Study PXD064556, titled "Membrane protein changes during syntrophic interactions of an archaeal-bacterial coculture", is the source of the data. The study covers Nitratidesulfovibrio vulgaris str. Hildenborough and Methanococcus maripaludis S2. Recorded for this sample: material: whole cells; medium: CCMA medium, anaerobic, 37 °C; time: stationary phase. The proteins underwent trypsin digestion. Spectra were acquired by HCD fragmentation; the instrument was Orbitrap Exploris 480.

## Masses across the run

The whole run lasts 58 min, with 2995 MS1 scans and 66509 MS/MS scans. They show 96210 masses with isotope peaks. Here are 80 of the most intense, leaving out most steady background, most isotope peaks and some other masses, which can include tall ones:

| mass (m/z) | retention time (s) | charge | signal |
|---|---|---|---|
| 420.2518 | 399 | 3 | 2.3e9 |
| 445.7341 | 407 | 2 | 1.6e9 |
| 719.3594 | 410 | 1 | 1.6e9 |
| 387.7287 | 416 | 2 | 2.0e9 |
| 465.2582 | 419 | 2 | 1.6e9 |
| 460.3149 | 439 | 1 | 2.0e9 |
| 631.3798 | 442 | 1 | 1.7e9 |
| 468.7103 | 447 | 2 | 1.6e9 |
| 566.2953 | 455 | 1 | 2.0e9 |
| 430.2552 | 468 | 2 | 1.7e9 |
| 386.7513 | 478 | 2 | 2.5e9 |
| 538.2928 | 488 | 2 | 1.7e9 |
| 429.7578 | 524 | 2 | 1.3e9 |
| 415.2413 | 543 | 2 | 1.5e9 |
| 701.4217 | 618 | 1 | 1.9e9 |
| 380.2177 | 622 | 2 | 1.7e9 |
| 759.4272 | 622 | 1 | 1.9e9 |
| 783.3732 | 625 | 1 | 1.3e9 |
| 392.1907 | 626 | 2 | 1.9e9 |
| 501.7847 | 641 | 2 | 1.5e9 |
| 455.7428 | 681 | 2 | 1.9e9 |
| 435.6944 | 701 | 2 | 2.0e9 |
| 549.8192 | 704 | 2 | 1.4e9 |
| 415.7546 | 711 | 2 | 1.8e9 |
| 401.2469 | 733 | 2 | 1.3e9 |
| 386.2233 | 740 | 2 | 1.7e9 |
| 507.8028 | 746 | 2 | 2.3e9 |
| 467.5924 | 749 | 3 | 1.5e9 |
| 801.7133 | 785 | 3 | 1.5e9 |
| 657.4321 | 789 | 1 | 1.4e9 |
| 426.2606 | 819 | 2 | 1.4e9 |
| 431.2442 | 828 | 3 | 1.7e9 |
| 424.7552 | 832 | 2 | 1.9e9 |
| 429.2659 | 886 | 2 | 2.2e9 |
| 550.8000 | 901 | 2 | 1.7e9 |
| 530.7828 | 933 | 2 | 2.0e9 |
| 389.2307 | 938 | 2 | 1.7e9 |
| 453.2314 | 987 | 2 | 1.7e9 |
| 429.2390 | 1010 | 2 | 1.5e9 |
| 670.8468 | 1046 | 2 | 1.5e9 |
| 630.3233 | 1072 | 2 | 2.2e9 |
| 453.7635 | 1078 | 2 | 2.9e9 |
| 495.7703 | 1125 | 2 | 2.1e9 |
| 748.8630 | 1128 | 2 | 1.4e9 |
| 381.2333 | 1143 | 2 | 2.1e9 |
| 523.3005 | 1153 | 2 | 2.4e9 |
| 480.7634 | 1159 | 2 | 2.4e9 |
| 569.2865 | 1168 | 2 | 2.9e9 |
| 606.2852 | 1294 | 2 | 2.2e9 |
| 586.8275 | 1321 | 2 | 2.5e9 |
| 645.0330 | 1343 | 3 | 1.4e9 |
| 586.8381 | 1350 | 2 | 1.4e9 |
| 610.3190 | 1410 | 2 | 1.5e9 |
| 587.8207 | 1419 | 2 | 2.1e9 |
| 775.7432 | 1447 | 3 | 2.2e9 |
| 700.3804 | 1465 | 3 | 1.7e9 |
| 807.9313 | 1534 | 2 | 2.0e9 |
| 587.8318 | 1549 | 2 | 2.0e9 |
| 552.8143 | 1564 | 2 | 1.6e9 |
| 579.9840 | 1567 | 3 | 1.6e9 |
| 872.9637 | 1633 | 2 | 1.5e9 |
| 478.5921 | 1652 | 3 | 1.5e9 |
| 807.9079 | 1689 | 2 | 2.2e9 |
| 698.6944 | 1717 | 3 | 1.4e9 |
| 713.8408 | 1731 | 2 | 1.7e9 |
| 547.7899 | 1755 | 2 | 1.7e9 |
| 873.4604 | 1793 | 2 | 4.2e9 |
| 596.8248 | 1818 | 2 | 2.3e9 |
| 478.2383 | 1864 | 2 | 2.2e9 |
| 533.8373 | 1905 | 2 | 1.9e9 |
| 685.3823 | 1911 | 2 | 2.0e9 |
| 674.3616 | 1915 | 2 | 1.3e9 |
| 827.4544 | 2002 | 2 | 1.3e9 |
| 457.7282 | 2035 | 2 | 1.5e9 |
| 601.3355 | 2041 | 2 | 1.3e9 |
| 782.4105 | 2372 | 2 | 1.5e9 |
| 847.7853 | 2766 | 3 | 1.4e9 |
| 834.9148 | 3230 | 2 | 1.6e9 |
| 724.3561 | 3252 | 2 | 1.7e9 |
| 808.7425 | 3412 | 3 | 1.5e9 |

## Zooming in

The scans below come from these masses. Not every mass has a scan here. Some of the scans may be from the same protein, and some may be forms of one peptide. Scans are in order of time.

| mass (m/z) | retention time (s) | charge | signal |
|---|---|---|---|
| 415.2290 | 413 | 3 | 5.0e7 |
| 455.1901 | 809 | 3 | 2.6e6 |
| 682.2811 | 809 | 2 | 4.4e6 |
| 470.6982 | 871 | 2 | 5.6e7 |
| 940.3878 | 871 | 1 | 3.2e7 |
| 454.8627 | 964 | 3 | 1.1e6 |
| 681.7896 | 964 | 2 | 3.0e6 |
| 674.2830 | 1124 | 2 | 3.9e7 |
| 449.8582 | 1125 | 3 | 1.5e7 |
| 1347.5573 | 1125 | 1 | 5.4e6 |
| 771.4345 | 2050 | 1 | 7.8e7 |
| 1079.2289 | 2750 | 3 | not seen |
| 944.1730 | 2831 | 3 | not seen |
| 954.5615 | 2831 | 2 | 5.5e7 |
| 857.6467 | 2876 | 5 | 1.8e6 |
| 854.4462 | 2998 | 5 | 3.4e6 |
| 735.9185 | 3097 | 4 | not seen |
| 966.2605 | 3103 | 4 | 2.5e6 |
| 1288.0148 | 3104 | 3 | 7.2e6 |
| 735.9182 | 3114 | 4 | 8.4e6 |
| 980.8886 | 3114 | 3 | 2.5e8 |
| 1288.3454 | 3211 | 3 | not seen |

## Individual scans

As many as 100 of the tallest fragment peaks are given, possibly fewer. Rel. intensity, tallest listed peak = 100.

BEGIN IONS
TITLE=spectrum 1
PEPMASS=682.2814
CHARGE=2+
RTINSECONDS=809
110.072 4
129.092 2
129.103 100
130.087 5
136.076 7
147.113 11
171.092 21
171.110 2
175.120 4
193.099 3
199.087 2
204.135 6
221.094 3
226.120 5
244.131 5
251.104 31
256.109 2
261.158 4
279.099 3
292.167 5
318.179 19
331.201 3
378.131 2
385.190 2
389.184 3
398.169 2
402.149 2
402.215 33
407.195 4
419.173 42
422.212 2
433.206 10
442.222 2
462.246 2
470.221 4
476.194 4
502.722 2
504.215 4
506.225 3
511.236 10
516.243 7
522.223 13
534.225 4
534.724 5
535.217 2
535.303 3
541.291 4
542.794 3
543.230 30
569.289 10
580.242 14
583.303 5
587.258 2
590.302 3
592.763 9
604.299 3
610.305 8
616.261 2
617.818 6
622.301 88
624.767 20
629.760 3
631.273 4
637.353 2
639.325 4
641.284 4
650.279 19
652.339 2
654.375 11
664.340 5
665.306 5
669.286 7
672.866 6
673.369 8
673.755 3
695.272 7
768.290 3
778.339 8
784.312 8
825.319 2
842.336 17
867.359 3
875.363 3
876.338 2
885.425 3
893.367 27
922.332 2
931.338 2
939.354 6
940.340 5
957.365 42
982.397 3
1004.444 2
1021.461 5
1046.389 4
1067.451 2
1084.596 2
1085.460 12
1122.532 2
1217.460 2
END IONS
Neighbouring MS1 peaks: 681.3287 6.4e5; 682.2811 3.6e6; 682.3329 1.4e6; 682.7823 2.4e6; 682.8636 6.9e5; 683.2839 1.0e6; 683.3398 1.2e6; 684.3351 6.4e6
Annotated peaks:
- 147.113: y1
- 261.158: y2
- 318.179: y3
- 433.206: y4
- 580.242: y5
- 695.272: y6
- 842.336: y7
- 957.365: y8
- 1085.460: y9
- 543.230: y9(2+)
- 624.767: y10(2+)
- 279.099: b2
- 407.195: b3
- 522.223: b4
- 669.286: b5
- 784.312: b6
- 931.338: b7
- 1046.389: b8
- 1217.460: b10
- 129.103: y1-H2O
- 130.087: y1-NH3
- 244.131: y2-NH3
- 516.243: y5-CH4SO
- 631.273: y6-CH4SO
- 778.339: y7-CH4SO
- 825.319: y7-NH3
- 893.367: y8-CH4SO
- 939.354: y8-H2O
- 940.340: y8-NH3
- 1021.461: y9-CH4SO
- 1067.451: y9-H2O
- 511.236: y9-CH4SO(2+)
- 534.225: y9-H2O(2+)
- 534.724: y9-NH3(2+)
- 592.763: y10-CH4SO(2+)
- 616.261: y10-NH3(2+)
- 389.184: b3-H2O
- 504.215: b4-H2O
- 867.359: b7-CH4SO
- 251.104: a2
- 650.279: prec-CH4SO(2+)
- 673.755: prec-NH3(2+)
- 378.131: int DFD
- 506.225: int KDFD
- 136.076: imm. Y
What it could be:
  DYKDFDM(ox)N(deam)GNK: 99%
Source protein: inorganic diphosphatase (ppaC, Q72BJ9, Nitratidesulfovibrio vulgaris)

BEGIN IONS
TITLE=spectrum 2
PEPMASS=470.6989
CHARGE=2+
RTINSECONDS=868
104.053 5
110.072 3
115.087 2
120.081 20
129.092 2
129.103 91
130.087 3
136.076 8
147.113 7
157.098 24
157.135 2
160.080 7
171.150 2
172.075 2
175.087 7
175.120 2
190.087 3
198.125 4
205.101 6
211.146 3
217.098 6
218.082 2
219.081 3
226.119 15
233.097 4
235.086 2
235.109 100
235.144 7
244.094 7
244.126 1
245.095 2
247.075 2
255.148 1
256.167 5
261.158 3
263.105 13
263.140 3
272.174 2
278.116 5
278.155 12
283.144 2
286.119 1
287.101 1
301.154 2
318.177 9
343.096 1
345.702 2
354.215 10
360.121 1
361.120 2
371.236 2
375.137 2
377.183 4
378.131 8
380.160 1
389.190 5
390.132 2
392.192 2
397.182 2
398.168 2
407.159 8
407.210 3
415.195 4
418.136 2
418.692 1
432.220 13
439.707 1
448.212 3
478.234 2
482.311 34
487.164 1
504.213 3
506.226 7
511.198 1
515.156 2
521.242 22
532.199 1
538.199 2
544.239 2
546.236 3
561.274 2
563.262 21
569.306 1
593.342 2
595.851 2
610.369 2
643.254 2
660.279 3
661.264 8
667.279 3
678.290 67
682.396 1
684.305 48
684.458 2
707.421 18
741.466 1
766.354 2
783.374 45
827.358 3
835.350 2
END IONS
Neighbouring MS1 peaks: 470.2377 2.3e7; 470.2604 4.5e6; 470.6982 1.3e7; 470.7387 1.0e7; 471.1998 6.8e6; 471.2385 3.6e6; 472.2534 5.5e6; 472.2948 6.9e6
Against scan 1, the neutral mass is about 423.16 Da lighter. The peaks in common include that scan's y1, y2 and y3.
Annotated peaks:
- 147.113: y1
- 261.158: y2
- 318.177: y3
- 432.220: y4
- 563.262: y5
- 678.290: y6
- 263.105: b2
- 378.131: b3
- 129.103: y1-H2O
- 130.087: y1-NH3
- 244.126: y2-NH3
- 301.154: y3-NH3
- 415.195: y4-NH3
- 546.236: y5-NH3
- 660.279: y6-H2O
- 661.264: y6-NH3
- 245.095: b2-H2O
- 360.121: b3-H2O
- 235.109: a2
- 361.120: int DMN
- 104.053: imm. M
- 120.081: imm. F
What it could be:
  DFDMNGNK: 99%
Source protein: inorganic diphosphatase (ppaC, Q72BJ9, Nitratidesulfovibrio vulgaris)
Probable second peptide in the scan: GVVYNEMK, 2+, precursor 470.24. Ions: b2 157.098, b3 256.167, y2 278.155, y4 521.242, y5 684.305, y6 783.374

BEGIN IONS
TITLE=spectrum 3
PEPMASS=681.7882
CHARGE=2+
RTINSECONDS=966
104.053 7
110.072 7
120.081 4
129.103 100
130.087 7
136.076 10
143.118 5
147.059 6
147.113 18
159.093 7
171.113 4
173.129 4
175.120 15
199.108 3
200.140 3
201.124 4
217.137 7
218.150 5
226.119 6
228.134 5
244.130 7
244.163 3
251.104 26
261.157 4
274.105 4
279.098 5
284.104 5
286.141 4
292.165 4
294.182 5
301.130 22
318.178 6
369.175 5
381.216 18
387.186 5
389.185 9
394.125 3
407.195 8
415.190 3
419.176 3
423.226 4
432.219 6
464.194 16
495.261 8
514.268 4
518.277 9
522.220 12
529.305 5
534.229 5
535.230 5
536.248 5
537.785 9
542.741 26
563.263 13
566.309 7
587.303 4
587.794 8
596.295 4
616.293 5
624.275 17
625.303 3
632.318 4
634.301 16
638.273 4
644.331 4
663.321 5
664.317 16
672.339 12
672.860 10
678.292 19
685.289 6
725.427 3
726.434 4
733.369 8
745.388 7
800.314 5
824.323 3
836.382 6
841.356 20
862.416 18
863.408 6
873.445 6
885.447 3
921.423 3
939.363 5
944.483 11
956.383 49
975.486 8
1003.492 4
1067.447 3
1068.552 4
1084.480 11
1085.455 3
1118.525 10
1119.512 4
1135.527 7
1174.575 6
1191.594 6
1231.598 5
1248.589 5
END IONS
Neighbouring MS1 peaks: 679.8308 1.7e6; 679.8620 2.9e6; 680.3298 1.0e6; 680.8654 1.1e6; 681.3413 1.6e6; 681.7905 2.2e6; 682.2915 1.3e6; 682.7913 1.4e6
Compared with scan 1, this peptide measures about 0.99 Da lighter. Recurring here: that scan's b2, b3, b4, y1, y2 and y3. Shifted by that mass, divided by the ion's charge: scan 1's y4 to 432.219, y7 to 841.356, y8 to 956.383, y9 to 1084.480, y9(2+) to 542.741.
Annotated peaks:
- 147.113: y1
- 261.157: y2
- 318.178: y3
- 432.219: y4
- 841.356: y7
- 956.383: y8
- 1084.480: y9
- 542.741: y9(2+)
- 624.275: y10(2+)
- 279.098: b2
- 407.195: b3
- 522.220: b4
- 129.103: y1-H2O
- 130.087: y1-NH3
- 244.130: y2-NH3
- 415.190: y4-NH3
- 824.323: y7-NH3
- 939.363: y8-NH3
- 1067.447: y9-NH3
- 534.229: y9-NH3(2+)
- 389.185: b3-H2O
- 251.104: a2
- 104.053: imm. M
- 120.081: imm. F
- 136.076: imm. Y
What it could be:
  DYKDFDM(ox)NGNK: 99%
Source protein: inorganic diphosphatase (ppaC, Q72BJ9, Nitratidesulfovibrio vulgaris)

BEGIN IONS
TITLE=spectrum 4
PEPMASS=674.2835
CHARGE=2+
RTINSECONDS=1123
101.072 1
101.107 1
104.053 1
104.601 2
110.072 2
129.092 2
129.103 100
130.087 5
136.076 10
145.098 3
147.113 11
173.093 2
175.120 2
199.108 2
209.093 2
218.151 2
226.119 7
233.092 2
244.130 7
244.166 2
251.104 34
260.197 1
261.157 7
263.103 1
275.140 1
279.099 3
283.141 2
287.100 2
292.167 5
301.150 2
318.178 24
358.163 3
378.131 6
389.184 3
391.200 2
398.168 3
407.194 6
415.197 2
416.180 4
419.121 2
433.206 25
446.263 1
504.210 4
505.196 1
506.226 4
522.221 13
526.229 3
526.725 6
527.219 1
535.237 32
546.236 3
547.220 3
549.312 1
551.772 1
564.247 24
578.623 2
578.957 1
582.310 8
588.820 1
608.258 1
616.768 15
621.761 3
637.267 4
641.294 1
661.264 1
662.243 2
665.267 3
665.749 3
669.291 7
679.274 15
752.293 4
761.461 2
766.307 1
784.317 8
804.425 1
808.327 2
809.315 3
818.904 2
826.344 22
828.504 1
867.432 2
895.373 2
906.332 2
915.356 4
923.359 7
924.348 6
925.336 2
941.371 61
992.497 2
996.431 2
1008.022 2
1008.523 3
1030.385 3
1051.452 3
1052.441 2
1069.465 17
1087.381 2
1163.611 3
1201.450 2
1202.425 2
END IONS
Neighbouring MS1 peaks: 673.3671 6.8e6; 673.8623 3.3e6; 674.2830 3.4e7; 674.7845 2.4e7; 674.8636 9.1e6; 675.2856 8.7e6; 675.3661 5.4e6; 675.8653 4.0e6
Against scan 1, the neutral mass is about 16.00 Da lighter. Shared peaks include scan 1's b3, b4, b5, b6, y1, y2, y3 and y4. Shifted by that mass: that scan's b7 to 915.356, b8 to 1030.385, b10 to 1201.450, y5 to 564.247, y6 to 679.274.
Annotated peaks:
- 147.113: y1
- 261.157: y2
- 318.178: y3
- 433.206: y4
- 564.247: y5
- 679.274: y6
- 826.344: y7
- 941.371: y8
- 1069.465: y9
- 535.237: y9(2+)
- 616.768: y10(2+)
- 279.099: b2
- 407.194: b3
- 522.221: b4
- 669.291: b5
- 784.317: b6
- 915.356: b7
- 1030.385: b8
- 1201.450: b10
- 129.103: y1-H2O
- 130.087: y1-NH3
- 244.130: y2-NH3
- 301.150: y3-NH3
- 415.197: y4-H2O
- 416.180: y4-NH3
- 547.220: y5-NH3
- 661.264: y6-H2O
- 662.243: y6-NH3
- 808.327: y7-H2O
- 809.315: y7-NH3
- 923.359: y8-H2O
- 924.348: y8-NH3
- 1051.452: y9-H2O
- 1052.441: y9-NH3
- 526.229: y9-H2O(2+)
- 526.725: y9-NH3(2+)
- 608.258: y10-NH3(2+)
- 389.184: b3-H2O
- 504.210: b4-H2O
- 505.196: b4-NH3
- 766.307: b6-H2O
- 251.104: a2
- 641.294: a5
- 263.103: int DF
- 287.100: int N(deam)GN
- 292.167: int YK
- 378.131: int DFD
- 391.200: int KDF
- 419.121: int DMN(deam)G
- 506.226: int KDFD
- 101.107: imm. K
- 104.053: imm. M
- 136.076: imm. Y
What it could be:
  DYKDFDMN(deam)GNK: 99%
Source protein: inorganic diphosphatase (ppaC, Q72BJ9, Nitratidesulfovibrio vulgaris)

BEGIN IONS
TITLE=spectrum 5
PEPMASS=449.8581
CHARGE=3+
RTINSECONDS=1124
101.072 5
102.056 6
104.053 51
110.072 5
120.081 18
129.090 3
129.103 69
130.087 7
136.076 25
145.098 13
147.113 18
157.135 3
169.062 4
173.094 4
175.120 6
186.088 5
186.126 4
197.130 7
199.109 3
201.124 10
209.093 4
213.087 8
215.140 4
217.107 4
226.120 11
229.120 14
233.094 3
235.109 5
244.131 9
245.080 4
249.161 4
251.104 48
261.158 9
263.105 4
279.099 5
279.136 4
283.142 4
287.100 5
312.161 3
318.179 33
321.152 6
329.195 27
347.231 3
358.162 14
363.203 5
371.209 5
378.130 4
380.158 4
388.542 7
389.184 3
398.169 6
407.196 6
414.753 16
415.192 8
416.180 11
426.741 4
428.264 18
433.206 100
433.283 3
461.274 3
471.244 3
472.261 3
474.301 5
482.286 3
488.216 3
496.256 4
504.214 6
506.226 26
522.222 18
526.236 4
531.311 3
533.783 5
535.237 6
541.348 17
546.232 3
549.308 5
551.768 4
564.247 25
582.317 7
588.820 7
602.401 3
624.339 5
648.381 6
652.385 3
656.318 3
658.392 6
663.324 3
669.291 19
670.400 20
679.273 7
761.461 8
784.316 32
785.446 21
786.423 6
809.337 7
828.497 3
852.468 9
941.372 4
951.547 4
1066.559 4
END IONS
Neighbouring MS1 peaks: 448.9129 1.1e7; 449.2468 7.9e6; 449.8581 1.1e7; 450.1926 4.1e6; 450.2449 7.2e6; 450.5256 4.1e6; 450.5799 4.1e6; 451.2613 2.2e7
The same neutral mass as scan 4, at another charge and at about the same time. Shared peaks include that scan's y1, y2, y3, y4, y5, y6, y8 and y9(2+).
Annotated peaks:
- 147.113: y1
- 261.158: y2
- 318.179: y3
- 433.206: y4
- 217.107: y4(2+)
- 564.247: y5
- 679.273: y6
- 941.372: y8
- 535.237: y9(2+)
- 279.099: b2
- 407.196: b3
- 522.222: b4
- 669.291: b5
- 784.316: b6
- 129.103: y1-H2O
- 130.087: y1-NH3
- 244.131: y2-NH3
- 415.192: y4-H2O
- 416.180: y4-NH3
- 526.236: y9-H2O(2+)
- 389.184: b3-H2O
- 504.214: b4-H2O
- 251.104: a2
- 235.109: int DF-CO
- 263.105: int DF
- 287.100: int N(deam)GN
- 378.130: int DFD
- 506.226: int KDFD
- 104.053: imm. M
- 120.081: imm. F
- 136.076: imm. Y
What it could be:
  DYKDFDMN(deam)GNK: 99%
Source protein: inorganic diphosphatase (ppaC, Q72BJ9, Nitratidesulfovibrio vulgaris)

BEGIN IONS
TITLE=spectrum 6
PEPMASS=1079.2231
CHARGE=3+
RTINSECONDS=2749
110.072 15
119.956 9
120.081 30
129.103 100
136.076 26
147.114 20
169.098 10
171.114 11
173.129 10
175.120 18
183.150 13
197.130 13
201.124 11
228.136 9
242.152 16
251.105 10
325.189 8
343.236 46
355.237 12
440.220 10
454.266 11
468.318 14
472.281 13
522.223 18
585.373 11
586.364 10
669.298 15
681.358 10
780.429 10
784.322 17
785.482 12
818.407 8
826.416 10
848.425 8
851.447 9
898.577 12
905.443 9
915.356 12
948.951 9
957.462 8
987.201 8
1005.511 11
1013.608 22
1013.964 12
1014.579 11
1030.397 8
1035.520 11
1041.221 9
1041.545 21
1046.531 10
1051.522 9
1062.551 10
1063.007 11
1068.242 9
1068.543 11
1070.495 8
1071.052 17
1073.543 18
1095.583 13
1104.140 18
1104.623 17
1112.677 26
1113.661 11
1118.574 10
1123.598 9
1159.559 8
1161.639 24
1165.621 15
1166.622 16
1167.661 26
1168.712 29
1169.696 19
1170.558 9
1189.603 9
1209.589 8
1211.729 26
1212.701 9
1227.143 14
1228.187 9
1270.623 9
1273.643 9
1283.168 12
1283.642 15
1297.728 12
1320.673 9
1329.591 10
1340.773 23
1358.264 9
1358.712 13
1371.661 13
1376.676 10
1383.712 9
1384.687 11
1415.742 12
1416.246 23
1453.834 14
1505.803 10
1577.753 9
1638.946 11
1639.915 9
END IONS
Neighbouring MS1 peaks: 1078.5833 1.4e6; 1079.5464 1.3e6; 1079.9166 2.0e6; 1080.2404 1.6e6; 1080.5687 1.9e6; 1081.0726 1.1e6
Against scan 5, the neutral mass is about 1888.09 Da heavier. The peaks in common include that scan's b4, b5, b6 and y1.
Annotated peaks:
- 147.114: y1
- 343.236: y3
- 472.281: y4
- 585.373: y5
- 785.482: y7
- 898.577: y8
- 1013.608: y9
- 1112.677: y10
- 1211.729: y11
- 1340.773: y12
- 1638.946: y15
- 1104.140: y21(2+)
- 522.223: b4
- 669.298: b5
- 784.322: b6
- 915.356: b7
- 129.103: y1-H2O
- 454.266: y4-H2O
- 251.105: a2
- 1073.543: prec-NH3(3+)
- 228.136: int GIG
- 120.081: imm. F
- 136.076: imm. Y
What it could be:
  DYKDFDMNGNKVGIGQLEVVDLSILEPVK: 90%
Source protein: inorganic diphosphatase (ppaC, Q72BJ9, Nitratidesulfovibrio vulgaris)

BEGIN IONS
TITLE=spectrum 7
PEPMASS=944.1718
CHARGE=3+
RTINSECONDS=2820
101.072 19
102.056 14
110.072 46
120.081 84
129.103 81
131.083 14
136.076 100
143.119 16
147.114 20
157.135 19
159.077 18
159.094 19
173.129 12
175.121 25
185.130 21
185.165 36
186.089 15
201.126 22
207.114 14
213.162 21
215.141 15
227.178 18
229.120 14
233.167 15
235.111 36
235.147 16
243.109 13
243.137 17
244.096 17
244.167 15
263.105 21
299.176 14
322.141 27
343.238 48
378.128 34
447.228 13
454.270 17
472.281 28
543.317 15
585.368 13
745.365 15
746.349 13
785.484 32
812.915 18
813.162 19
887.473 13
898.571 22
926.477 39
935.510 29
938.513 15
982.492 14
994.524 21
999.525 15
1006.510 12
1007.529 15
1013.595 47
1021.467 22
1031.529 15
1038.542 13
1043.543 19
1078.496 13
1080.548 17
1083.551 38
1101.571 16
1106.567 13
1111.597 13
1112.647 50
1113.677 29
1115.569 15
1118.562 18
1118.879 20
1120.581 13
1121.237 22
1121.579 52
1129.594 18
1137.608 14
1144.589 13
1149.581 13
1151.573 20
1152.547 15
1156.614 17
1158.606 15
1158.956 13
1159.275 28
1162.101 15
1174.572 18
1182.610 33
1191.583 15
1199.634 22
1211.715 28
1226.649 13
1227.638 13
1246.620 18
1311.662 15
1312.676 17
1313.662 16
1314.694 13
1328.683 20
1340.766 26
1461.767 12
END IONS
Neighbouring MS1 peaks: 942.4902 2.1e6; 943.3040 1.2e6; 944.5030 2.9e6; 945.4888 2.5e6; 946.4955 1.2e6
Annotated peaks:
- 147.114: y1
- 343.238: y3
- 472.281: y4
- 585.368: y5
- 785.484: y7
- 898.571: y8
- 1013.595: y9
- 1340.766: y12
- 263.105: b2
- 378.128: b3
- 745.365: b14(2+)
- 129.103: y1-H2O
- 454.270: y4-H2O
- 235.111: a2
- 299.176: int IGQ
- 101.072: imm. Q
- 102.056: imm. E
- 120.081: imm. F
What it could be:
  DFDMNGNKVGIGQLEVVDLSILEPVK isolated at M+1: 90%
Source protein: inorganic diphosphatase (ppaC, Q72BJ9, Nitratidesulfovibrio vulgaris)

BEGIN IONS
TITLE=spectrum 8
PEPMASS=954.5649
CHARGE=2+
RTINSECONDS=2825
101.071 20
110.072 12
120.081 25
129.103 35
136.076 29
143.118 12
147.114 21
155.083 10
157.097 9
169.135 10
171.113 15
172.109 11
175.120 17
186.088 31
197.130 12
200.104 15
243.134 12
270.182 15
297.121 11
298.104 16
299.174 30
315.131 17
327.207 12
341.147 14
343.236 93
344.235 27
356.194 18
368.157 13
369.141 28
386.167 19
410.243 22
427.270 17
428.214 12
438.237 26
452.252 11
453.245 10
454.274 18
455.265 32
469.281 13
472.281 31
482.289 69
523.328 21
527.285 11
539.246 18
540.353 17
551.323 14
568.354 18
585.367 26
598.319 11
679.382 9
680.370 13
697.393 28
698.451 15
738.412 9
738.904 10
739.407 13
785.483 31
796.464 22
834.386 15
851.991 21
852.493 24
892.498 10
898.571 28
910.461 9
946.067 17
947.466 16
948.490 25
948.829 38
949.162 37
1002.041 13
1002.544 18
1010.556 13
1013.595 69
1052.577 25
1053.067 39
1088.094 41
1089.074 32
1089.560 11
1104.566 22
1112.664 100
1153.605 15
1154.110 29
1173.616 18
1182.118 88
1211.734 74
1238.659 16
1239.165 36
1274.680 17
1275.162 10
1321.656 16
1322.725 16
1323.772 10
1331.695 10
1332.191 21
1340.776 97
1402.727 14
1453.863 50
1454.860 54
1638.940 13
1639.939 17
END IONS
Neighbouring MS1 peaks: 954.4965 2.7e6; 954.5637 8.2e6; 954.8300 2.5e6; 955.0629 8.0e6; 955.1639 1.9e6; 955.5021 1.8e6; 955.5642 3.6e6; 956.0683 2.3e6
Relative to scan 6, the neutral mass is about 1327.53 Da lighter. Shared peaks include scan 6's y5, y7, y8, y9, y10, y11, y12 and y15.
Annotated peaks:
- 147.114: y1
- 343.236: y3
- 472.281: y4
- 585.367: y5
- 698.451: y6
- 785.483: y7
- 898.571: y8
- 1013.595: y9
- 1112.664: y10
- 1211.734: y11
- 1340.776: y12
- 1453.863: y13
- 1638.940: y15
- 157.097: b2
- 270.182: b3
- 327.207: b4
- 455.265: b5
- 568.354: b6
- 697.393: b7
- 796.464: b8
- 1010.556: b10
- 1323.772: b13
- 454.274: y4-H2O
- 438.237: b5-NH3
- 551.323: b6-NH3
- 679.382: b7-H2O
- 680.370: b7-NH3
- 129.103: a2
- 427.270: a5
- 540.353: a6
- 299.174: int IGQ
- 356.194: int GIGQ
- 101.071: imm. Q
- 1454.860: y13 13C
- 1639.939: y15 13C
What it could be:
  VGIGQLEVVDLSILEPVK: 99%
Source protein: inorganic diphosphatase (ppaC, Q72BJ9, Nitratidesulfovibrio vulgaris)
Probable second peptide in the scan: QADALGMATANDLIGPVRDILEDHGIR, 3+, precursor 954.50. Ions: y1 175.120, b2 200.104, b3 315.131, b4 386.167, y4 482.289, y11 1322.725

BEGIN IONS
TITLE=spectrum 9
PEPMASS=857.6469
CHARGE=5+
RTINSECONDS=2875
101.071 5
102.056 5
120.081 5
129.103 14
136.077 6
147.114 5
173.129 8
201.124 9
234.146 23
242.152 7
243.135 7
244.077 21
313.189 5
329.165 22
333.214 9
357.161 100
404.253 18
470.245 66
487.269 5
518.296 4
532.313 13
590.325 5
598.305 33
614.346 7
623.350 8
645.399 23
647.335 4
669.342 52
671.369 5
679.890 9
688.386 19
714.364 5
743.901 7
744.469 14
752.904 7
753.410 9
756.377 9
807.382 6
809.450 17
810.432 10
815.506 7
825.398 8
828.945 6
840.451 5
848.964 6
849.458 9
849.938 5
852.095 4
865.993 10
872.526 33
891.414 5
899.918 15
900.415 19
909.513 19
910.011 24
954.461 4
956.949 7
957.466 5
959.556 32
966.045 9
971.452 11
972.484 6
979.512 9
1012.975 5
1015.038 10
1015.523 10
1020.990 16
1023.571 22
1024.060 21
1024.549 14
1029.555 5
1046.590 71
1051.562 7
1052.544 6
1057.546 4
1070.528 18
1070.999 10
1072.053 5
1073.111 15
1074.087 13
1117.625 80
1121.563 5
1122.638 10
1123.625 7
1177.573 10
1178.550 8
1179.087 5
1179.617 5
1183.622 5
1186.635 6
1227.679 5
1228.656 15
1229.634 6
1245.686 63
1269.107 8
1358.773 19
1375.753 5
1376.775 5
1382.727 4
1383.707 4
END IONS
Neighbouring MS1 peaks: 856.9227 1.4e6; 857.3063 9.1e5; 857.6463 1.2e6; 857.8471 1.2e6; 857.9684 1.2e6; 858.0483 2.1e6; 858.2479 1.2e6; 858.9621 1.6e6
Annotated peaks:
- 518.296: y4
- 647.335: y5
- 1051.562: y9
- 1179.617: y10
- 590.325: y10(2+)
- 1375.753: y12
- 688.386: y12(2+)
- 752.904: y13(2+)
- 809.450: y14(2+)
- 865.993: y15(2+)
- 909.513: y16(2+)
- 966.045: y17(2+)
- 1023.571: y18(2+)
- 1073.111: y19(2+)
- 1122.638: y20(2+)
- 807.382: b14(2+)
- 899.918: b16(2+)
- 1020.990: b18(2+)
- 1070.528: b19(2+)
- 1177.573: b21(2+)
- 852.095: b23(3+)
- 743.901: y13-H2O(2+)
- 1015.038: y18-NH3(2+)
- 891.414: b16-NH3(2+)
- 1269.107: b23-NH3(2+)
- 101.071: imm. Q
- 102.056: imm. E
- 120.081: imm. F
- 136.077: imm. Y
- 753.410: y13(2+) 13C
- 900.415: b16(2+) 13C
- 910.011: y16(2+) 13C
What it could be:
  DYKDFDM(ox)NGNKVGIGQLEVVDLSILEPVKAGLYEEITR: 90%
Source protein: inorganic diphosphatase (ppaC, Q72BJ9, Nitratidesulfovibrio vulgaris)

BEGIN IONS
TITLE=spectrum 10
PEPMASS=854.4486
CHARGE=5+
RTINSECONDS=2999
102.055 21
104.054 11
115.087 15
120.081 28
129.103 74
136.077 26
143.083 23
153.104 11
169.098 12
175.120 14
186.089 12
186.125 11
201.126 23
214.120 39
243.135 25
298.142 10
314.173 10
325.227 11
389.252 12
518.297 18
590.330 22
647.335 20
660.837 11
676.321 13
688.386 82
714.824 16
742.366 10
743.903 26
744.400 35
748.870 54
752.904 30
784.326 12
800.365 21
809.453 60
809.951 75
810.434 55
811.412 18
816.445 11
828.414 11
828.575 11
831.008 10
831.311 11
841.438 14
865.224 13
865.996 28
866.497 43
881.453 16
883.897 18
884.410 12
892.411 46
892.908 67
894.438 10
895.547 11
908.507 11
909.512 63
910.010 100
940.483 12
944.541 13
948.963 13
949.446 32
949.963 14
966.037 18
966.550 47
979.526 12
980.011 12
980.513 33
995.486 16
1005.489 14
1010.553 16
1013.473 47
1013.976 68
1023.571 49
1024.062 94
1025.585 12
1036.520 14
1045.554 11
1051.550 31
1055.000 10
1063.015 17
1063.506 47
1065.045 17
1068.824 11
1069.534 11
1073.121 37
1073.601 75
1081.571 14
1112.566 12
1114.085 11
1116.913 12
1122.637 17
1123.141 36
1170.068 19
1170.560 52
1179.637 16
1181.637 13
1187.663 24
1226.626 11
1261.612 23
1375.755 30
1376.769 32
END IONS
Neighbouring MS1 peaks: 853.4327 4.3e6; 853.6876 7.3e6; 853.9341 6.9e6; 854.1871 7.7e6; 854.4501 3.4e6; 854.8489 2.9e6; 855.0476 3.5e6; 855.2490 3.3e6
Compared with scan 9, the neutral mass is about 15.99 Da lighter. Recurring here: that scan's y13(2+), y14(2+), y15(2+), y16(2+), y17(2+), y18(2+), y19(2+) and y20(2+).
Annotated peaks:
- 175.120: y1
- 389.252: y3
- 518.297: y4
- 647.335: y5
- 980.513: y8
- 1051.550: y9
- 1179.637: y10
- 590.330: y10(2+)
- 1375.755: y12
- 688.386: y12(2+)
- 752.904: y13(2+)
- 809.453: y14(2+)
- 865.996: y15(2+)
- 909.512: y16(2+)
- 966.037: y17(2+)
- 1023.571: y18(2+)
- 1073.121: y19(2+)
- 1122.637: y20(2+)
- 784.326: b6
- 186.125: y3-H2O(2+)
- 743.903: y13-H2O(2+)
- 744.400: y13-NH3(2+)
- 314.173: int VVD
- 325.227: int PVK
- 102.055: imm. E
- 104.054: imm. M
- 120.081: imm. F
- 136.077: imm. Y
- 809.951: y14(2+) 13C
- 866.497: y15(2+) 13C
- 910.010: y16(2+) 13C
- 1123.141: y20(2+) 13C
- 1376.769: y12 13C
What it could be:
  DYKDFDMNGNKVGIGQLEVVDLSILEPVKAGLYEEITR: 90%
Source protein: inorganic diphosphatase (ppaC, Q72BJ9, Nitratidesulfovibrio vulgaris)

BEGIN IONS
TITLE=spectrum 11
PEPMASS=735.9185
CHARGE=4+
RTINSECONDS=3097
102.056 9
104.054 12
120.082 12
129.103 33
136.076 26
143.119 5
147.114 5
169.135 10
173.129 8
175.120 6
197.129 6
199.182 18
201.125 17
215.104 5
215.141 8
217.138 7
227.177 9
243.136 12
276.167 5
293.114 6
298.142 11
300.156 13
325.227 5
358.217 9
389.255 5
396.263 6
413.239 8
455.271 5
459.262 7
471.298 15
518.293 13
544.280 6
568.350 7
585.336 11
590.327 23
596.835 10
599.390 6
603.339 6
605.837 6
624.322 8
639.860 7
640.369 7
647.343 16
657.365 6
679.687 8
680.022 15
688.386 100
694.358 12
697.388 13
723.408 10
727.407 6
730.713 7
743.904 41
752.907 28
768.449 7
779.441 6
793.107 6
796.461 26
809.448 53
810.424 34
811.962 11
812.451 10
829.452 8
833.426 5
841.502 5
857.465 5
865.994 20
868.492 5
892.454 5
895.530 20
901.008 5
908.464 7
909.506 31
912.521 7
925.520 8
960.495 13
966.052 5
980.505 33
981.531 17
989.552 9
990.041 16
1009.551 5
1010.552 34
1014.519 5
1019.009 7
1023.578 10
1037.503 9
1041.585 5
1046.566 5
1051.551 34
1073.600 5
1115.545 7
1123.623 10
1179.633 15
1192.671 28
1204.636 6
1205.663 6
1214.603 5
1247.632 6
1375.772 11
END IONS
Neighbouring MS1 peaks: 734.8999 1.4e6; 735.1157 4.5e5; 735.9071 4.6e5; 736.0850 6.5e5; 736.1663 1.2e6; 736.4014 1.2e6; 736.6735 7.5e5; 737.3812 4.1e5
Compared with scan 8, the neutral mass is about 1032.53 Da heavier. Shared peaks include that scan's b5, b6, b7, b8 and b10. Moved by the same mass: that scan's y1 to 1179.633 (y10 here), y3 to 1375.772 (y12 here).
Annotated peaks:
- 175.120: y1
- 276.167: y2
- 389.255: y3
- 518.293: y4
- 647.343: y5
- 980.505: y8
- 1051.551: y9
- 1179.633: y10
- 590.327: y10(2+)
- 639.860: y11(2+)
- 1375.772: y12
- 688.386: y12(2+)
- 459.262: y12(3+)
- 752.907: y13(2+)
- 809.448: y14(2+)
- 865.994: y15(2+)
- 909.506: y16(2+)
- 966.052: y17(2+)
- 1023.578: y18(2+)
- 829.452: y22(3+)
- 455.271: b5
- 568.350: b6
- 697.388: b7
- 796.461: b8
- 895.530: b9
- 1010.552: b10
- 1123.623: b11
- 743.904: y13-H2O(2+)
- 857.465: y15-NH3(2+)
- 901.008: y16-NH3(2+)
- 779.441: b8-NH3
- 1192.671: b12-H2O
- 129.103: a2
- 169.135: int PV-CO
- 173.129: int LS-CO
- 197.129: int PV
- 199.182: int IL-CO
- 201.125: int LS
- 215.104: int VD
- 215.141: int IT
- 227.177: int IL
- 243.136: int LE
- 293.114: int YE
- 325.227: int PVK
- 396.263: int PVKA
- 102.056: imm. E
- 136.076: imm. Y
What it could be:
  VGIGQLEVVDLSILEPVKAGLYEEITR: 99%
Source protein: inorganic diphosphatase (ppaC, Q72BJ9, Nitratidesulfovibrio vulgaris)

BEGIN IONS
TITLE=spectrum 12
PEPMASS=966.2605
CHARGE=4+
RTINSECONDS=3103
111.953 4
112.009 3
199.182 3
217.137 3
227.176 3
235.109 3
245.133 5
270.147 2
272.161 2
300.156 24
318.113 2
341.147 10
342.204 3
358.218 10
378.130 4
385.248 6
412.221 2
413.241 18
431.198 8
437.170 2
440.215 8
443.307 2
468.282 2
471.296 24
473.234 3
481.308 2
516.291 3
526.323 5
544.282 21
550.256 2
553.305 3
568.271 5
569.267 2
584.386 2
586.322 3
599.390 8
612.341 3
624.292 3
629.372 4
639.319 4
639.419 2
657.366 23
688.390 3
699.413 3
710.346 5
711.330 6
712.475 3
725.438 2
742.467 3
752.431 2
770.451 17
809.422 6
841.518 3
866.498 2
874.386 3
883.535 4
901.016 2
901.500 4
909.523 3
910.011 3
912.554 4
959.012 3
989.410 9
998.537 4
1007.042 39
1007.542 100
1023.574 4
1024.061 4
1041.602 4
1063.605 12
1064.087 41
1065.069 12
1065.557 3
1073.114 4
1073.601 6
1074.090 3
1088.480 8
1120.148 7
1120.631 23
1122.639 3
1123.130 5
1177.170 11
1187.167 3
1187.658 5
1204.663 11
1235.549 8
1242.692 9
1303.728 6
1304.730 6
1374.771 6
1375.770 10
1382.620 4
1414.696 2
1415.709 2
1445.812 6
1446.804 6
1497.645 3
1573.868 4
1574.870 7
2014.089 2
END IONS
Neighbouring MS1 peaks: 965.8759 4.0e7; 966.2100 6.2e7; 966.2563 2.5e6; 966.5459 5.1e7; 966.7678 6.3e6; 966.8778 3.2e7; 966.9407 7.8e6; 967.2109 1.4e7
Compared with scan 10, the neutral mass is about 406.19 Da lighter. Shared peaks include scan 10's y12, y12(2+), y16(2+), y18(2+), y19(2+) and y20(2+). Shifted by that mass: scan 10's b6 to 378.130 (b3 here).
Annotated peaks:
- 1375.770: y12
- 688.390: y12(2+)
- 909.523: y16(2+)
- 1023.574: y18(2+)
- 1073.114: y19(2+)
- 1122.639: y20(2+)
- 1187.167: y21(2+)
- 378.130: b3
- 901.016: y16-NH3(2+)
- 1064.087: y19-H2O(2+)
- 235.109: a2
What it could be:
  DFDMNGNKVGIGQLEVVDLSILEPVKAGLYEEITR: 60%
Source protein: inorganic diphosphatase (ppaC, Q72BJ9, Nitratidesulfovibrio vulgaris), if the peptide is right
Probable second peptide in the scan: ADLIMILLPDQVQAAVYEAEIKPNLK, 3+, precursor 965.88. Ions: b3 300.156, b4 413.241, y4 471.296, b5 544.282, y5 599.390, b6 657.366, y6 712.475, b7 770.451, y7 841.518, y9 1041.602, y10 1204.663, y12 1374.771, y13 1445.812, y14 1573.868

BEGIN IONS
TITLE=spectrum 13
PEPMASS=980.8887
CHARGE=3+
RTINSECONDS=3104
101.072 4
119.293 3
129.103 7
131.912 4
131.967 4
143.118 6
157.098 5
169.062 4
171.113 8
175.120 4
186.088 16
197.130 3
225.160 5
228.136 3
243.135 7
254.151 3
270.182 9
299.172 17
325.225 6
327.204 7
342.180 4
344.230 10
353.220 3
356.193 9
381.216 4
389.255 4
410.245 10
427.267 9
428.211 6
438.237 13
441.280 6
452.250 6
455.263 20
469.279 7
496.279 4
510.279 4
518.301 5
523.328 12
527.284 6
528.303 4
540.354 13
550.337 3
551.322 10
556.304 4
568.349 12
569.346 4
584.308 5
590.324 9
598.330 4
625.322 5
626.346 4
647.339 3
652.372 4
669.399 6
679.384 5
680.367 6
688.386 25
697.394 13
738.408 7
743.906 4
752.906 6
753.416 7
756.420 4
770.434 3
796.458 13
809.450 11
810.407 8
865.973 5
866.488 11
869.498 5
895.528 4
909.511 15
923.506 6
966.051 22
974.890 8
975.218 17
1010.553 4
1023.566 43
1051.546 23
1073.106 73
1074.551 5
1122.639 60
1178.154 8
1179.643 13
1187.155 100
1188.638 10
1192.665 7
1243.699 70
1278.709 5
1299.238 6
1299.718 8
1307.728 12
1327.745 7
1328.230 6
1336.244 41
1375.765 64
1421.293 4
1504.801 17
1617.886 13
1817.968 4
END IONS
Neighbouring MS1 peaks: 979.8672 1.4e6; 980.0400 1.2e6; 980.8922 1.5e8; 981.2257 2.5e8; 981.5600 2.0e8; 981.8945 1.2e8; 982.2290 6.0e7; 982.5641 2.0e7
Same neutral mass as scan 11, at another charge and at about the same time. The peaks in common include scan 11's y10(2+), y12, y12(2+), y13(2+), y14(2+), y16(2+), y17(2+) and y18(2+).
Annotated peaks:
- 175.120: y1
- 389.255: y3
- 518.301: y4
- 647.339: y5
- 810.407: y6
- 1051.546: y9
- 1179.643: y10
- 590.324: y10(2+)
- 1278.709: y11
- 1375.765: y12
- 688.386: y12(2+)
- 1504.801: y13
- 752.906: y13(2+)
- 1617.886: y14
- 809.450: y14(2+)
- 909.511: y16(2+)
- 966.051: y17(2+)
- 1023.566: y18(2+)
- 1073.106: y19(2+)
- 1122.639: y20(2+)
- 1187.155: y21(2+)
- 1243.699: y22(2+)
- 1307.728: y23(2+)
- 1336.244: y24(2+)
- 1421.293: y26(2+)
- 157.098: b2
- 270.182: b3
- 327.204: b4
- 455.263: b5
- 568.349: b6
- 697.394: b7
- 796.458: b8
- 895.528: b9
- 1010.553: b10
- 743.906: y13-H2O(2+)
- 1178.154: y21-H2O(2+)
- 438.237: b5-NH3
- 550.337: b6-H2O
- 551.322: b6-NH3
- 679.384: b7-H2O
- 680.367: b7-NH3
- 1192.665: b12-H2O
- 129.103: a2
- 427.267: a5
- 540.354: a6
- 669.399: a7
- 974.890: prec-H2O(3+)
- 975.218: prec-NH3(3+)
- 143.118: int GI-CO
- 171.113: int GI
- 186.088: int GQ
- 197.130: int PV
- 228.136: int GIG
- 243.135: int LE
- 299.172: int IGQ
- 325.225: int PVK
- 356.193: int GIGQ
- 101.072: imm. Q
What it could be:
  VGIGQLEVVDLSILEPVKAGLYEEITR: 99%
Source protein: inorganic diphosphatase (ppaC, Q72BJ9, Nitratidesulfovibrio vulgaris)

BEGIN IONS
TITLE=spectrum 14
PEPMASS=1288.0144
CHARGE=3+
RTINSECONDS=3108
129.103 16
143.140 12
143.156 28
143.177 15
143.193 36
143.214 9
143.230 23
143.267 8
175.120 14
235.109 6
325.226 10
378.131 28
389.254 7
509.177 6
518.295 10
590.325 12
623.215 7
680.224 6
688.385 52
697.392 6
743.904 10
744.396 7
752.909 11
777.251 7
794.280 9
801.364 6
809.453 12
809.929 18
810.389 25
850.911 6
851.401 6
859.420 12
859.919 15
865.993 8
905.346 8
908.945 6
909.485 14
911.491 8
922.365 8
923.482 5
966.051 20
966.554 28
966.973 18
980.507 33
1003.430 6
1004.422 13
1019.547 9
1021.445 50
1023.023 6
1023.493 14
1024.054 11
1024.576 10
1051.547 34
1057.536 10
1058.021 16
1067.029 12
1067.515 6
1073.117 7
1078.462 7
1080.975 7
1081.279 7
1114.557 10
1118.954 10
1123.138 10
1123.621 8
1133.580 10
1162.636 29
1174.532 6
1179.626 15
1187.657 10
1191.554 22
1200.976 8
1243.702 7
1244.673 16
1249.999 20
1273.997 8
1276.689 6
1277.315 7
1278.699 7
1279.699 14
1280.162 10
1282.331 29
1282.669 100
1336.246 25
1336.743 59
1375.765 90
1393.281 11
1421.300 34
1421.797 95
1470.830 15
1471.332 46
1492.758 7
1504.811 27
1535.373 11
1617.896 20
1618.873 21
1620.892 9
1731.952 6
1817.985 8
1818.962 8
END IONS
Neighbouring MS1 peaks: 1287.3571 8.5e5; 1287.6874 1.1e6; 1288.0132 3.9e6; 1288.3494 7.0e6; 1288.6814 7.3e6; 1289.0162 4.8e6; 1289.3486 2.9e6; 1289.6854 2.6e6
Against scan 10, this peptide measures about 406.19 Da lighter. Shared peaks include that scan's y10, y10(2+), y12, y12(2+), y13(2+), y14(2+), y15(2+) and y17(2+). Shifted by that mass: that scan's b6 to 378.131 (b3 here).
Annotated peaks:
- 175.120: y1
- 389.254: y3
- 518.295: y4
- 923.482: y7
- 980.507: y8
- 1051.547: y9
- 1179.626: y10
- 590.325: y10(2+)
- 1278.699: y11
- 1375.765: y12
- 688.385: y12(2+)
- 1504.811: y13
- 752.909: y13(2+)
- 1617.896: y14
- 809.453: y14(2+)
- 865.993: y15(2+)
- 1817.985: y16
- 966.051: y17(2+)
- 1243.702: y22(2+)
- 1336.246: y24(2+)
- 1421.300: y26(2+)
- 1470.830: y27(2+)
- 378.131: b3
- 509.177: b4
- 623.215: b5
- 794.280: b7
- 922.365: b8
- 1021.445: b9
- 1078.462: b10
- 1191.554: b11
- 859.420: b16(2+)
- 908.945: b17(2+)
- 1023.023: b19(2+)
- 743.904: y13-H2O(2+)
- 744.396: y13-NH3(2+)
- 777.251: b7-NH3
- 905.346: b8-NH3
- 1003.430: b9-H2O
- 1004.422: b9-NH3
- 1174.532: b11-NH3
- 801.364: b15-NH3(2+)
- 850.911: b16-NH3(2+)
- 1057.536: b20-H2O(2+)
- 1058.021: b20-NH3(2+)
- 1114.557: b21-NH3(2+)
- 235.109: a2
- 1282.331: prec-NH3(3+)
- 325.226: int PVK
- 859.919: b16(2+) 13C
- 966.554: y17(2+) 13C
- 1282.669: prec-NH3(3+) 13C
- 1336.743: y24(2+) 13C
- 1421.797: y26(2+) 13C
- 1471.332: y27(2+) 13C
What it could be:
  DFDMNGNKVGIGQLEVVDLSILEPVKAGLYEEITR: 99%
Source protein: inorganic diphosphatase (ppaC, Q72BJ9, Nitratidesulfovibrio vulgaris)

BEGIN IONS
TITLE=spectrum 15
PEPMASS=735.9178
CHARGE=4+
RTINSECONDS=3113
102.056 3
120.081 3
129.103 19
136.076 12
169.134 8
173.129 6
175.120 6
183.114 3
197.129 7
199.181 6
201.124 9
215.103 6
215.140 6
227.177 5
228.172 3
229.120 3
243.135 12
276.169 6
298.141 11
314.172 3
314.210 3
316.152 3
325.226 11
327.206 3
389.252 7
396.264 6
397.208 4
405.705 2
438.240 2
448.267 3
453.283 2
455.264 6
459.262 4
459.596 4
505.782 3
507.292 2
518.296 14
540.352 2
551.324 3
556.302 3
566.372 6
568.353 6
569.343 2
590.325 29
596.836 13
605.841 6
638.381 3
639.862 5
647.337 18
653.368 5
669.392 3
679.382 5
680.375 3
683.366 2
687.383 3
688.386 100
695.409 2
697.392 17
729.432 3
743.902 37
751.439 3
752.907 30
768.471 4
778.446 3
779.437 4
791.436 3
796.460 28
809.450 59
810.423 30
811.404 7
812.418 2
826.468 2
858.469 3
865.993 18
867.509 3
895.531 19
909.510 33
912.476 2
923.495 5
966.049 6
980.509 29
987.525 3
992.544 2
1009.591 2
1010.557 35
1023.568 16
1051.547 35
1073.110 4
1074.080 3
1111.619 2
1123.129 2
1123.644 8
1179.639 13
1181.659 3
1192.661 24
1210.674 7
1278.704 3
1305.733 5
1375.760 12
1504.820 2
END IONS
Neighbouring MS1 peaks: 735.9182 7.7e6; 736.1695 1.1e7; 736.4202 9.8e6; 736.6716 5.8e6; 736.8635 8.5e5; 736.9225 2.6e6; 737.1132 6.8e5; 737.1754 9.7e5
The same neutral mass as scan 13, in a different charge state and at about the same time. Shared peaks include scan 13's y12(2+), y13, y13(2+), y14(2+), y16(2+), y17(2+), y18(2+) and y19(2+).
Annotated peaks:
- 175.120: y1
- 276.169: y2
- 389.252: y3
- 518.296: y4
- 647.337: y5
- 405.705: y6(2+)
- 923.495: y7
- 980.509: y8
- 1051.547: y9
- 1179.639: y10
- 590.325: y10(2+)
- 1278.704: y11
- 639.862: y11(2+)
- 1375.760: y12
- 688.386: y12(2+)
- 459.262: y12(3+)
- 1504.820: y13
- 752.907: y13(2+)
- 809.450: y14(2+)
- 865.993: y15(2+)
- 909.510: y16(2+)
- 966.049: y17(2+)
- 1023.568: y18(2+)
- 1073.110: y19(2+)
- 327.206: b4
- 455.264: b5
- 568.353: b6
- 697.392: b7
- 796.460: b8
- 895.531: b9
- 1010.557: b10
- 1123.644: b11
- 1210.674: b12
- 1009.591: b20(2+)
- 743.902: y13-H2O(2+)
- 438.240: b5-NH3
- 551.324: b6-NH3
- 679.382: b7-H2O
- 778.446: b8-H2O
- 779.437: b8-NH3
- 992.544: b10-H2O
- 1192.661: b12-H2O
- 129.103: a2
- 540.352: a6
- 669.392: a7
- 768.471: a8
- 169.134: int PV-CO
- 173.129: int LS-CO
- 183.114: int LS-H2O
- 197.129: int PV
- 199.181: int IL-CO
- 201.124: int LS
- 215.103: int VD
- 215.140: int IT
- 227.177: int IL
- 228.172: int VK
- 229.120: int EV
- 243.135: int LE
- 298.141: int DLS-H2O
- 314.172: int VVD
- 314.210: int LSI
- 316.152: int DLS
- 325.226: int PVK
- 396.264: int PVKA
- 453.283: int PVKAG
- 566.372: int PVKAGL
- 102.056: imm. E
- 136.076: imm. Y
- 459.596: y12(3+) 13C
What it could be:
  VGIGQLEVVDLSILEPVKAGLYEEITR: 99%
Source protein: inorganic diphosphatase (ppaC, Q72BJ9, Nitratidesulfovibrio vulgaris)

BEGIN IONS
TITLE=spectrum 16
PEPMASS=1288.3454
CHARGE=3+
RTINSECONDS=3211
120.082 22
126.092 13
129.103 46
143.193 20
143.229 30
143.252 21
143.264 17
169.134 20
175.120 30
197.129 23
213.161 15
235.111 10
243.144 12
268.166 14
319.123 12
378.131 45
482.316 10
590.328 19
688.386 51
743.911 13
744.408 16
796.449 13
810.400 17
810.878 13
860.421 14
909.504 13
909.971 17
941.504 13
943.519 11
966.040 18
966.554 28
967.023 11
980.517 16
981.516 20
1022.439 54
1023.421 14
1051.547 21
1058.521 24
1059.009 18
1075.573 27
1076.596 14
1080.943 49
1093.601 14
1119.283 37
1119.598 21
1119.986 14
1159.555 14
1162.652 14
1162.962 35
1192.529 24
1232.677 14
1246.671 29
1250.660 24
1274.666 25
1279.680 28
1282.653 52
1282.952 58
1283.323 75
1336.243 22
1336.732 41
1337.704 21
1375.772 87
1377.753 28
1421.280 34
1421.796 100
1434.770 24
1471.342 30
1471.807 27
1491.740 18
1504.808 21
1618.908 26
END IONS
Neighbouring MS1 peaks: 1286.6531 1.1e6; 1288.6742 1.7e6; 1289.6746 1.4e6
Against scan 14, the neutral mass is about 0.99 Da heavier. Shared peaks include that scan's y9, y10(2+), y12, y12(2+), y13, y17(2+), y24(2+) and y26(2+). Moved by the same mass: scan 14's b9 to 1022.439, b11 to 1192.529.
Annotated peaks:
- 175.120: y1
- 810.400: y6
- 980.517: y8
- 1051.547: y9
- 590.328: y10(2+)
- 1375.772: y12
- 688.386: y12(2+)
- 1504.808: y13
- 909.504: y16(2+)
- 966.040: y17(2+)
- 1336.243: y24(2+)
- 1421.280: y26(2+)
- 378.131: b3
- 1022.439: b9
- 1192.529: b11
- 743.911: y13-H2O(2+)
- 235.111: a2
- 1282.653: prec-NH3(3+)
- 120.082: imm. F
- 744.408: y13-H2O(2+) 13C
- 981.516: y8 13C
What it could be:
  DFDMN(deam)GNKVGIGQLEVVDLSILEPVKAGLYEEITR: 75%
  DFDMNGN(deam)KVGIGQLEVVDLSILEPVKAGLYEEITR: 15%
Source protein: inorganic diphosphatase (ppaC, Q72BJ9, Nitratidesulfovibrio vulgaris)

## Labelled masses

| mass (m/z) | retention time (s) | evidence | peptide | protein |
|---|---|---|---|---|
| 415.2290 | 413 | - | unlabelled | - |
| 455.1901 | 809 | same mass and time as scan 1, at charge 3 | DYKDFDM(ox)N(deam)GNK | ppaC |
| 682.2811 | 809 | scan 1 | DYKDFDM(ox)N(deam)GNK | ppaC |
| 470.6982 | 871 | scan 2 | DFDMNGNK | ppaC |
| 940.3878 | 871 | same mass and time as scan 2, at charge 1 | DFDMNGNK | ppaC |
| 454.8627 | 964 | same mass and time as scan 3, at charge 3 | DYKDFDM(ox)NGNK | ppaC |
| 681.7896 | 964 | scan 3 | DYKDFDM(ox)NGNK | ppaC |
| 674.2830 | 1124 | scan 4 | DYKDFDMN(deam)GNK | ppaC |
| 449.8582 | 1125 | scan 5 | DYKDFDMN(deam)GNK | ppaC |
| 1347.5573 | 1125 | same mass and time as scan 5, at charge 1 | DYKDFDMN(deam)GNK | ppaC |
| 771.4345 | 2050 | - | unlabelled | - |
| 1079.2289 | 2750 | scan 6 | DYKDFDMNGNKVGIGQLEVVDLSILEPVK | ppaC |
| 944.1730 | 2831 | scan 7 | DFDMNGNKVGIGQLEVVDLSILEPVK isolated at M+1 | ppaC |
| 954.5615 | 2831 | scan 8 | VGIGQLEVVDLSILEPVK | ppaC |
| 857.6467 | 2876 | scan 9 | DYKDFDM(ox)NGNKVGIGQLEVVDLSILEPVKAGLYEEITR | ppaC |
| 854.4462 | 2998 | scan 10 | DYKDFDMNGNKVGIGQLEVVDLSILEPVKAGLYEEITR | ppaC |
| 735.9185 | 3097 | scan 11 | VGIGQLEVVDLSILEPVKAGLYEEITR | ppaC |
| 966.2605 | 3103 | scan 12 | DFDMNGNKVGIGQLEVVDLSILEPVKAGLYEEITR (uncertain) | ppaC, if the peptide is right |
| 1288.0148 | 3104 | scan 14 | DFDMNGNKVGIGQLEVVDLSILEPVKAGLYEEITR | ppaC |
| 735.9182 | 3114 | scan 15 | VGIGQLEVVDLSILEPVKAGLYEEITR | ppaC |
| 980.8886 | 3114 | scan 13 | VGIGQLEVVDLSILEPVKAGLYEEITR | ppaC |
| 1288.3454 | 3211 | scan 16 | DFDMN(deam)GNKVGIGQLEVVDLSILEPVKAGLYEEITR (uncertain) | ppaC |

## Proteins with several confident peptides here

- Scans 1, 2, 3, 4, 5, 6, 7, 8, 9, 10, 11, 13, 14, 15 and 16: 8 peptides of inorganic diphosphatase (ppaC, Q72BJ9, Nitratidesulfovibrio vulgaris). These scans cover residues 201-238 of its 306 residues. Scan 12 may belong here too.